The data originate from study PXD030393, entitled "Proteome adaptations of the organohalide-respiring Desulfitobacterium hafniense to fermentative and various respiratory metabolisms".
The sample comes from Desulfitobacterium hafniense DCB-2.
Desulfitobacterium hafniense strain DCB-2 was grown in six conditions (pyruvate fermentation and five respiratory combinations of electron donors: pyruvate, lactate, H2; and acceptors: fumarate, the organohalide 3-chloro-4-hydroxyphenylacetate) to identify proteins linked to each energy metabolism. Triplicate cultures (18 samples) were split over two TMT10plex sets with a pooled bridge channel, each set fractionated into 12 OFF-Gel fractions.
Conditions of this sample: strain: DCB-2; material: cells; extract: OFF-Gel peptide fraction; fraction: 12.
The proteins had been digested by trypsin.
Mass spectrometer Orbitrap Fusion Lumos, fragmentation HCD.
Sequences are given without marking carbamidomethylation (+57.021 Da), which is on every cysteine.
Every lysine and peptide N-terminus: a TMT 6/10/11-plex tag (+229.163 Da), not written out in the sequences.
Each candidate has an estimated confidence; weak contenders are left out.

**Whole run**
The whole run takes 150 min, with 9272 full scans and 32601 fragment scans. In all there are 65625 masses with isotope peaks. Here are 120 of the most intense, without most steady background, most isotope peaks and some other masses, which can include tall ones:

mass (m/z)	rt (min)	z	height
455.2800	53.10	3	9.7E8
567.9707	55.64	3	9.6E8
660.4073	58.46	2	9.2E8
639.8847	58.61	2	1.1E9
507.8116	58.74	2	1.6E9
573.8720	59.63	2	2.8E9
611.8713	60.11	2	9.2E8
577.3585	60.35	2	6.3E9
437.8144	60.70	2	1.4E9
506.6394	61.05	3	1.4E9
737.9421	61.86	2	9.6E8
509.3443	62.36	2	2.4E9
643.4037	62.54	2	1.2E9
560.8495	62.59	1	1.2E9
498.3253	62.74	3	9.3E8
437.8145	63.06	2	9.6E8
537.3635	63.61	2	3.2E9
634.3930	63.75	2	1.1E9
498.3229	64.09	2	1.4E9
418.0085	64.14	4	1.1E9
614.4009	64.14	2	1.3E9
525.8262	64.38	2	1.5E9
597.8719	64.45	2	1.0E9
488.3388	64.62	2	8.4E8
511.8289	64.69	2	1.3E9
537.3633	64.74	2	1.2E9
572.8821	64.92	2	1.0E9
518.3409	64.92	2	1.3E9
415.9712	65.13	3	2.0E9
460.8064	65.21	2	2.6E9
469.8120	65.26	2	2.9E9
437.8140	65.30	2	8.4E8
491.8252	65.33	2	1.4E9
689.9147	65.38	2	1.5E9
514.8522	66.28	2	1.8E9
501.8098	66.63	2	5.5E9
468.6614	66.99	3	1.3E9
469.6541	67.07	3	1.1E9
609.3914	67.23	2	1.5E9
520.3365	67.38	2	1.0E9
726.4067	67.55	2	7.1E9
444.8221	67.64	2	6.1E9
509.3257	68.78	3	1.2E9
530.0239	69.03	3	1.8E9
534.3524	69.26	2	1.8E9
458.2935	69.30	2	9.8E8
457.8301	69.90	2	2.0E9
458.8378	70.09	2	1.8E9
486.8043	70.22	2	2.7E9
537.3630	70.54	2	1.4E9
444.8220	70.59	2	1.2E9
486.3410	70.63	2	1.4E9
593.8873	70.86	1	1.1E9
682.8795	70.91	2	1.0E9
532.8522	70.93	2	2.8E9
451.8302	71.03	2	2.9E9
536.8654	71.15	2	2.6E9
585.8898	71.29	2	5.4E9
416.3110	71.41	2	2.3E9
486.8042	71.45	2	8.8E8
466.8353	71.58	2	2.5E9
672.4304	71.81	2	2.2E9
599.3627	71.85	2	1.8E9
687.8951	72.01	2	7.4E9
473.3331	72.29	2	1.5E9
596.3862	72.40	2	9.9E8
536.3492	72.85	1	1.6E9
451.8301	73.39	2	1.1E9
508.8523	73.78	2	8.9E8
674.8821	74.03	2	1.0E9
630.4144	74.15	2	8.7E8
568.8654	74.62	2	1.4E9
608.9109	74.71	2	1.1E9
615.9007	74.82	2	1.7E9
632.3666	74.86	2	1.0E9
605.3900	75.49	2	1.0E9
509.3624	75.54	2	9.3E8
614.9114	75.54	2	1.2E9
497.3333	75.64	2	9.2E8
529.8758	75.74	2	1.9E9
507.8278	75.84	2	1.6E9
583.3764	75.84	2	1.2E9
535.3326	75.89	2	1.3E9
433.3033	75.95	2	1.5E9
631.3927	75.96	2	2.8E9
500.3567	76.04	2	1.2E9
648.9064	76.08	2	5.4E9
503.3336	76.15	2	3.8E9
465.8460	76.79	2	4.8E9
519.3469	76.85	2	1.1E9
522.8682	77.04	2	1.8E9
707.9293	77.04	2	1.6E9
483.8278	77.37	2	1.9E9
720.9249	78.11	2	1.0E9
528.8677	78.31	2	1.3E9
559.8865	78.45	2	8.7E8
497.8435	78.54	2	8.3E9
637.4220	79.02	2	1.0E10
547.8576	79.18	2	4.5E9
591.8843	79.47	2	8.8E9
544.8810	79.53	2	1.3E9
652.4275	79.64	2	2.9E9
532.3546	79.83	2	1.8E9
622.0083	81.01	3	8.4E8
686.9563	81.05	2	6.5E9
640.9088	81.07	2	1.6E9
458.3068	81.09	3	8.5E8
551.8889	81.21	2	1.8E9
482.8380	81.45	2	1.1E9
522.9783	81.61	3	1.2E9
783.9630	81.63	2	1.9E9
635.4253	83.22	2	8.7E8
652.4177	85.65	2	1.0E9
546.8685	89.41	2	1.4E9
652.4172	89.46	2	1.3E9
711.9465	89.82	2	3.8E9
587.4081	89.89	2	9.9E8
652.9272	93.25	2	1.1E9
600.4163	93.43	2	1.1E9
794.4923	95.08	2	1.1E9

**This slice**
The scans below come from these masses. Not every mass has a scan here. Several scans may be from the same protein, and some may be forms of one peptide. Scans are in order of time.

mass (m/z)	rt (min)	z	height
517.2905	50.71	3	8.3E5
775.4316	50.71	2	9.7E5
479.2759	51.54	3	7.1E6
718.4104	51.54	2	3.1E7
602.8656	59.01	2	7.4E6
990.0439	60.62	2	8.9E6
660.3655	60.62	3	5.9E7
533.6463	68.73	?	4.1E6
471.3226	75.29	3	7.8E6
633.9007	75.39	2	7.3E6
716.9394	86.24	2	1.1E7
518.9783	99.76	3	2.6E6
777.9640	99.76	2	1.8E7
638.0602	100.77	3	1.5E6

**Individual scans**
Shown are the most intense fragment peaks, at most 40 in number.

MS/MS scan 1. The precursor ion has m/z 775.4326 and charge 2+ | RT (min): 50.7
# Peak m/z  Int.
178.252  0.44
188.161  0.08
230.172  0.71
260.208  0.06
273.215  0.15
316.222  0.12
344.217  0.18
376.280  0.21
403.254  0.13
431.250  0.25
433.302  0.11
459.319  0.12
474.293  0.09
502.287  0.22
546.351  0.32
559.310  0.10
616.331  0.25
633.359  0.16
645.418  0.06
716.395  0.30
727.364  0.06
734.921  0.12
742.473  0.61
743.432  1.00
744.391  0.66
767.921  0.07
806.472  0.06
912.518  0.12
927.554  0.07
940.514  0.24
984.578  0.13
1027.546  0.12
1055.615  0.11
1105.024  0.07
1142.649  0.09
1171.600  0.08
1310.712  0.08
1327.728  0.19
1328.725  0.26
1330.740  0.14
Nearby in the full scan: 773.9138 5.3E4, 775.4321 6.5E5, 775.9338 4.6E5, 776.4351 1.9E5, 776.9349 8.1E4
What it could be:
#1 NSAGGQPVSM[Oxidation]K [99%]
Peaks accounted for:
230.172	whole tag
316.222	a1
344.217	b1
376.280	y1
403.254	a2
431.250	b2
459.319	y2-CH4SO
474.293	a3
502.287	b3
546.351	y3-CH4SO
559.310	b4
616.331	b5
645.418	y4-CH4SO
716.395	a6
727.364	b6-NH3
742.473	y5-CH4SO
743.432	prec-CH4SO^2+
744.391	b6
806.472	y5
912.518	a8
927.554	y7-CH4SO
940.514	b8
984.578	y8-CH4SO
1027.546	b9
1055.615	y9-CH4SO
1142.649	y10-CH4SO

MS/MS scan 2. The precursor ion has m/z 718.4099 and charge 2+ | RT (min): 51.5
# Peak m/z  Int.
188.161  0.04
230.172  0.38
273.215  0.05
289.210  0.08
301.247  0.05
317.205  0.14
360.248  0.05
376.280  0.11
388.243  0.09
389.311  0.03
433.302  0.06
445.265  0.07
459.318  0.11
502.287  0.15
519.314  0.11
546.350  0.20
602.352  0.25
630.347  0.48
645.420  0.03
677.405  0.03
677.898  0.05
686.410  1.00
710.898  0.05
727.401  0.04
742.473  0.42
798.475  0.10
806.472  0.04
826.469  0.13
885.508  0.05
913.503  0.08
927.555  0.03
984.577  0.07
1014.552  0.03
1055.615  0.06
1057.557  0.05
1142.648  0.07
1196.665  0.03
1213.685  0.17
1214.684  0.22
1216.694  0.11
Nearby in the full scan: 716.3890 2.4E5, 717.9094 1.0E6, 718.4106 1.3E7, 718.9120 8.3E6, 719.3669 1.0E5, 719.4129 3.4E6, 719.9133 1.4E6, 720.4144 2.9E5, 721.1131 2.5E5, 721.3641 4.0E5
Against scan 1, this peptide measures about 114.05 Da lighter. Shared peaks include that scan's y1 and y5. Shifted by that mass: that scan's b2 to 317.205 (b1 here), b3 to 388.243 (b2 here), b4 to 445.265 (b3 here), b5 to 502.287 (b4 here), b6 to 630.347 (b5 here).
What it could be:
#1 SAGGQPVSM[Oxidation]K [99%]
Peaks accounted for:
230.172	whole tag
289.210	a1
317.205	b1
360.248	a2
376.280	y1
388.243	b2
445.265	b3
459.318	y2-CH4SO
502.287	b4
546.350	y3-CH4SO
602.352	a5
630.347	b5
645.420	y4-CH4SO
686.410	prec-CH4SO^2+
727.401	b6
742.473	y5-CH4SO
798.475	a7
806.472	y5
826.469	b7
885.508	a8
913.503	b8
927.555	y7-CH4SO
984.577	y8-CH4SO
1055.615	y9-CH4SO

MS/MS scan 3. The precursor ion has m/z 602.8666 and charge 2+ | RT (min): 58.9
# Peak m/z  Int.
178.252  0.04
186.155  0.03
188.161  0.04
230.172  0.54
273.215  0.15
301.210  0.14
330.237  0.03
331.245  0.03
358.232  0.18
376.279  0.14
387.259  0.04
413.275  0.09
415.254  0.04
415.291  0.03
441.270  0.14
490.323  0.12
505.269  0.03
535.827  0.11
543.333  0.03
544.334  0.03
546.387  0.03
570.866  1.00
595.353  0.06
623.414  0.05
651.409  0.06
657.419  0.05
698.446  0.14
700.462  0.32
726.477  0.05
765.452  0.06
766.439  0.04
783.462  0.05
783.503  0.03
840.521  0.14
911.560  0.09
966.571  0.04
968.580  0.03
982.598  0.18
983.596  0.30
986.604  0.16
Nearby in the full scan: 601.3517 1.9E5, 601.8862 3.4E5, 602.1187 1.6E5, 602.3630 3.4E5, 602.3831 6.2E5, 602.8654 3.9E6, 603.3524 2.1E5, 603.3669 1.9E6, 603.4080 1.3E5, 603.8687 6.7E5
What it could be:
#1 AGM[Oxidation]PLNK [70%]
Peaks accounted for:
230.172	whole tag
273.215	a1
301.210	b1
330.237	a2
358.232	b2
376.279	y1
441.270	b3-CH4SO
490.323	y2
505.269	b3
570.866	prec-CH4SO^2+
651.409	b5-CH4SO
700.462	y4
765.452	b6-CH4SO
783.503	y5-CH4SO
840.521	y6-CH4SO

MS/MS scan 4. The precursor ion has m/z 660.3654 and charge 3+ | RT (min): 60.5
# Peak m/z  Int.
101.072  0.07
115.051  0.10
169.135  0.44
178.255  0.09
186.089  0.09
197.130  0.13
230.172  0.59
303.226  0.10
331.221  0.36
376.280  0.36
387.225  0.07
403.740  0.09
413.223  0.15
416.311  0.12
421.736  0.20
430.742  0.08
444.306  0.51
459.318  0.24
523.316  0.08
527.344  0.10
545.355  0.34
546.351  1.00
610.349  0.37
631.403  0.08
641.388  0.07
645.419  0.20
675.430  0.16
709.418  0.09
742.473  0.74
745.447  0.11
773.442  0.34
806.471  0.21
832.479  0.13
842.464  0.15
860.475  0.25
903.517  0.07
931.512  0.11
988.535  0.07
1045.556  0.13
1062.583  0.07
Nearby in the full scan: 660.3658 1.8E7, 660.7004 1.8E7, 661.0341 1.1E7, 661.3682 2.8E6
Relative to scan 1, this peptide measures about 429.22 Da heavier. Shared peaks include that scan's y1 and y5. Shifted by that mass: scan 1's b1 to 773.442 (b5 here), b2 to 860.475 (b6 here), b3 to 931.512 (b7 here), b4 to 988.535 (b8 here), b5 to 1045.556 (b9 here).
What it could be:
#1 TITNNSAGGQPVSM[Oxidation]K [99%]
Peaks accounted for:
101.072	Imm-Q
115.051	int(GG)
169.135	int(PV-CO)
186.089	int(GQ)
197.130	int(PV)
230.172	whole tag
303.226	a1
331.221	b1
376.280	y1
403.740	y5^2+
416.311	a2
444.306	b2
459.318	y2-CH4SO
523.316	y2
527.344	b3-H2O
545.355	b3
546.351	y3-CH4SO
610.349	y3
641.388	b4-H2O
645.419	y4-CH4SO
709.418	y4
742.473	y5-CH4SO
745.447	a5
773.442	b5
806.471	y5
832.479	a6
842.464	b6-H2O
860.475	b6
903.517	a7
931.512	b7
988.535	b8
1045.556	b9

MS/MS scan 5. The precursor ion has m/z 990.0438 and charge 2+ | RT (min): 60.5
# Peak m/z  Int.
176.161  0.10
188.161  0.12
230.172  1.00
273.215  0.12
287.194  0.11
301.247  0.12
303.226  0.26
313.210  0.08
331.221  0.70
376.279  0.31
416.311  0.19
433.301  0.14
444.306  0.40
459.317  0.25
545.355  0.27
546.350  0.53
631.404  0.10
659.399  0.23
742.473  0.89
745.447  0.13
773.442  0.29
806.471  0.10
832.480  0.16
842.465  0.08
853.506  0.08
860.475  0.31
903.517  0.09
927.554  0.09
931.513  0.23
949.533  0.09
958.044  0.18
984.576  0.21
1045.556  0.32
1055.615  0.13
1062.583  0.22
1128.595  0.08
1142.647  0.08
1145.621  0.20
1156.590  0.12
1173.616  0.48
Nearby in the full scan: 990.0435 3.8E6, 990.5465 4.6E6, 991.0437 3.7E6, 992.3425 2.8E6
Same neutral mass as scan 4, in a different charge state and at about the same time. The peaks in common include that scan's b2, b3, b5, b6, b7, b9, y1 and y5.
What it could be:
#1 TITNNSAGGQPVSM[Oxidation]K [90%]
#2 TITNNSAGGQP[Oxidation]VSMK [5%]
Fragments explained for the first candidate:
230.172	whole tag
303.226	a1
331.221	b1
376.279	y1
416.311	a2
444.306	b2
459.317	y2-CH4SO
545.355	b3
546.350	y3-CH4SO
631.404	a4
659.399	b4
742.473	y5-CH4SO
745.447	a5
773.442	b5
806.471	y5
832.480	a6
842.465	b6-H2O
860.475	b6
903.517	a7
927.554	y7-CH4SO
931.513	b7
958.044	prec-CH4SO^2+
984.576	y8-CH4SO
1045.556	b9
1055.615	y9-CH4SO
1142.647	y10-CH4SO
1145.621	a10
1156.590	b10-NH3
1173.616	b10

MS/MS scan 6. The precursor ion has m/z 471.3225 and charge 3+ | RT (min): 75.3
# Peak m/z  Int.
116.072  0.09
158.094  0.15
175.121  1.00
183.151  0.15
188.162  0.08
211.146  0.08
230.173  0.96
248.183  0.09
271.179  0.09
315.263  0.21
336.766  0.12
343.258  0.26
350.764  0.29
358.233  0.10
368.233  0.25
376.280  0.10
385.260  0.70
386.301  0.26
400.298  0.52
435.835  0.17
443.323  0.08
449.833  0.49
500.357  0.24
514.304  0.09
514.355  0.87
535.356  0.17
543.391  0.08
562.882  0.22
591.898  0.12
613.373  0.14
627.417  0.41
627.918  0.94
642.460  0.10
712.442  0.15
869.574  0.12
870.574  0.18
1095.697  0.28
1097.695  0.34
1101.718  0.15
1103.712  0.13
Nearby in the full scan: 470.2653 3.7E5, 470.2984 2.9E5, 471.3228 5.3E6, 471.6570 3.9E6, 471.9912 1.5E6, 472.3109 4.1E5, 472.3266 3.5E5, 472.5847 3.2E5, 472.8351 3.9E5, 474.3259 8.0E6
What it could be:
#1 IKVVEPLR [99%]
Peaks accounted for:
158.094	y1-NH3
175.121	y1
183.151	int(PL-CO)
211.146	int(PL)
230.173	whole tag
271.179	y2-NH3
315.263	a1
343.258	b1
350.764	b2^2+
368.233	y3-NH3
385.260	y3
400.298	b3^2+
449.833	b4^2+
514.304	y4
514.355	b5^2+
535.356	y7^2+
562.882	b6^2+
613.373	y5
712.442	y6

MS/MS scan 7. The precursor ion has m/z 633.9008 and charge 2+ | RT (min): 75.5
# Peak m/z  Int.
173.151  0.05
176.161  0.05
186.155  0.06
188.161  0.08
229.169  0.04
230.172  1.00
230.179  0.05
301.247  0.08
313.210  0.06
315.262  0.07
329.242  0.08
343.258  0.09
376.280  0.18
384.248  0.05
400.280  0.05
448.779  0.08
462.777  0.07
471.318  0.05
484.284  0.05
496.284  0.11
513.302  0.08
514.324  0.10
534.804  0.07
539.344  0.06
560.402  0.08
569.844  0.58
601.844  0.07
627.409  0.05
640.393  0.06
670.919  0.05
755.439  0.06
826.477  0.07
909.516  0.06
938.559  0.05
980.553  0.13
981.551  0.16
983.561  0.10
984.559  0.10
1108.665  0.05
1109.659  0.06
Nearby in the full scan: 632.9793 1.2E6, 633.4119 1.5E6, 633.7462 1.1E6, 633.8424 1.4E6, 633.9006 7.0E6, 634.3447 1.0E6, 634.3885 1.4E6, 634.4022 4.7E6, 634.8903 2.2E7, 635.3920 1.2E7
What it could be:
#1 VANLTYK [99%]
Peaks accounted for:
230.172	whole tag
301.247	a1
329.242	b1
376.280	y1
400.280	b2
514.324	b3
539.344	y2
627.409	b4
640.393	y3
938.559	y6

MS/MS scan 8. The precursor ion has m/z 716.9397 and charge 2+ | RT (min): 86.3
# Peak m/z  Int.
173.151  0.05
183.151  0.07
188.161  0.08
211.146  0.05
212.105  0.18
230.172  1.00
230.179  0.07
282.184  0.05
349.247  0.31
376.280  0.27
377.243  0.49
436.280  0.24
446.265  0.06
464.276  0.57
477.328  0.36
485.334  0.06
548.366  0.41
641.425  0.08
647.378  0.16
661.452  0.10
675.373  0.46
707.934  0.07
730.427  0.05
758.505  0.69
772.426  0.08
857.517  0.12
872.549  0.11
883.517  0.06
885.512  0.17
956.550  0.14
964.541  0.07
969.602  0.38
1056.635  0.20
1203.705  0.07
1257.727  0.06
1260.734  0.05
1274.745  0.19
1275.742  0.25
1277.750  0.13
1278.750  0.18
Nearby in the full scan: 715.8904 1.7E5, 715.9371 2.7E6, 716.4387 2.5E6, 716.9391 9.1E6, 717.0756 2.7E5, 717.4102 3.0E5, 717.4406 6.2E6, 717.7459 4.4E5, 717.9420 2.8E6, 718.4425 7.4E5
What it could be:
#1 FSPNPLATK [99%]
Peaks accounted for:
183.151	int(PL-CO)
211.146	int(PL)
212.105	int(PN)
230.172	whole tag
282.184	int(PLA)
349.247	a1
376.280	y1
377.243	b1
436.280	a2
446.265	b2-H2O
464.276	b2
477.328	y2
548.366	y3
647.378	a4
661.452	y4
675.373	b4
707.934	prec-H2O^2+
758.505	y5
772.426	b5
857.517	a6
872.549	y6
885.512	b6
956.550	b7
969.602	y7
1056.635	y8

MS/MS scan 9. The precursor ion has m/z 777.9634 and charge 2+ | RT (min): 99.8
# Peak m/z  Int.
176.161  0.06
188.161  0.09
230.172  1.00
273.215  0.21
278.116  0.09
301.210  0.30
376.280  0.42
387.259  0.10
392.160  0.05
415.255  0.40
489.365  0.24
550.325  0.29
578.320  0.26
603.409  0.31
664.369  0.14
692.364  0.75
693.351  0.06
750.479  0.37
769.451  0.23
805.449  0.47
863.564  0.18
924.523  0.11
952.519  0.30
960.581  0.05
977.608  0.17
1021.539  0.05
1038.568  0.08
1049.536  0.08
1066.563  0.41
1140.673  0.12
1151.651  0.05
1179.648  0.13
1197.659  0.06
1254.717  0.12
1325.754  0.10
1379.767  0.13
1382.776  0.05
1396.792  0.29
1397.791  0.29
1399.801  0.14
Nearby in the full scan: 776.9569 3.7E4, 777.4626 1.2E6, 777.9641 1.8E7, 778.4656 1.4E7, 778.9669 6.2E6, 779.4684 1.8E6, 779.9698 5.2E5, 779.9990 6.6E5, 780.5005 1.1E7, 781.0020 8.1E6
What it could be:
#1 ANYNLFNLK [99%]
Peaks accounted for:
230.172	whole tag
273.215	a1
278.116	int(NY)
301.210	b1
376.280	y1
387.259	a2
392.160	int(NYN)
415.255	b2
489.365	y2
550.325	a3
578.320	b3
603.409	y3
664.369	a4
692.364	b4
750.479	y4
769.451	prec-NH3^2+
805.449	b5
863.564	y5
924.523	a6
952.519	b6
960.581	y6-NH3
977.608	y6
1038.568	a7
1049.536	b7-NH3
1066.563	b7
1140.673	y7
1151.651	a8
1179.648	b8
1254.717	y8

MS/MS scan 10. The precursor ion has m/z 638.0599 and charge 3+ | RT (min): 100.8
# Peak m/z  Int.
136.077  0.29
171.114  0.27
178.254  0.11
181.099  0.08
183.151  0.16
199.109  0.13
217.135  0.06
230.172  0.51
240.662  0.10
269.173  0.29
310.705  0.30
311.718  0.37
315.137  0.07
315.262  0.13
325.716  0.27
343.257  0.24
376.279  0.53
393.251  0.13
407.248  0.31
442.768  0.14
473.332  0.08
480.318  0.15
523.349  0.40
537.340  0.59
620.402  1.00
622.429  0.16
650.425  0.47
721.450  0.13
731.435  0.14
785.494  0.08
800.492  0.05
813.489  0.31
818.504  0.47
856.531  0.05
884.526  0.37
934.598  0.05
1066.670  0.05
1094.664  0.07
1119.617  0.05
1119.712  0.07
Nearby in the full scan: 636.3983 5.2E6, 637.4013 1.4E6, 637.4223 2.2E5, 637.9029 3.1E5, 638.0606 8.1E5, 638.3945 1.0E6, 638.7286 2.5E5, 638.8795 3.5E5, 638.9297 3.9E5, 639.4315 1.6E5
What it could be:
#1 LHGIYAPIPTPFK [99%]
Peaks accounted for:
136.077	Imm-Y
171.114	int(GI)
181.099	int(PT-H2O)
199.109	int(PT)
230.172	whole tag
240.662	b2^2+
269.173	b3^2+
310.705	y3^2+
315.262	a1
325.716	b4^2+
343.257	b1
376.279	y1
407.248	b5^2+
442.768	b6^2+
480.318	b2
523.349	y2
537.340	b3
620.402	y3
622.429	a4
650.425	b4
721.450	y4
785.494	a5
800.492	y5-H2O
813.489	b5
818.504	y5
856.531	a6
884.526	b6
1066.670	a8
1094.664	b8

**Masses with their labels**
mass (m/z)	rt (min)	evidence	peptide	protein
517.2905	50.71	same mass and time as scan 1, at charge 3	NSAGGQPVSM[Oxidation]K	tnaA
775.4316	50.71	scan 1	NSAGGQPVSM[Oxidation]K	tnaA
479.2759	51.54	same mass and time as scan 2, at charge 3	SAGGQPVSM[Oxidation]K	tnaA
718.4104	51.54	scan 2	SAGGQPVSM[Oxidation]K	tnaA
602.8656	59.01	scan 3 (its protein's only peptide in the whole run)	AGM[Oxidation]PLNK (uncertain)	Sodium/sulphate symporter (B8FQH7), if the peptide is right (rests on one peptide)
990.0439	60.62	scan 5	TITNNSAGGQPVSM[Oxidation]K (site uncertain)	tnaA
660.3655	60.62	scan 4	TITNNSAGGQPVSM[Oxidation]K	tnaA
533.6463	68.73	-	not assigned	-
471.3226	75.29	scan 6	IKVVEPLR	tnaA
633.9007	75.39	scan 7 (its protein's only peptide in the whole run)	VANLTYK	OsmC family protein (B8FX85) (rests on one peptide)
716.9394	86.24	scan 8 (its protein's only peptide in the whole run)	FSPNPLATK	Uncharacterized protein (B8FXP9) (rests on one peptide)
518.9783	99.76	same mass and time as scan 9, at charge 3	ANYNLFNLK	tnaA
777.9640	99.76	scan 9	ANYNLFNLK	tnaA
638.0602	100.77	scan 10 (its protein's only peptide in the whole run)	LHGIYAPIPTPFK	Dihydrodipicolinate synthetase (B8FRA3) (rests on one peptide)

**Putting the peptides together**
- Scans 1, 2, 4, 5, 6 and 9: 5 peptides of Tryptophanase (tnaA, Q24Q61). These scans cover residues 17-24, 38-46 and 188-202 of its 467 residues.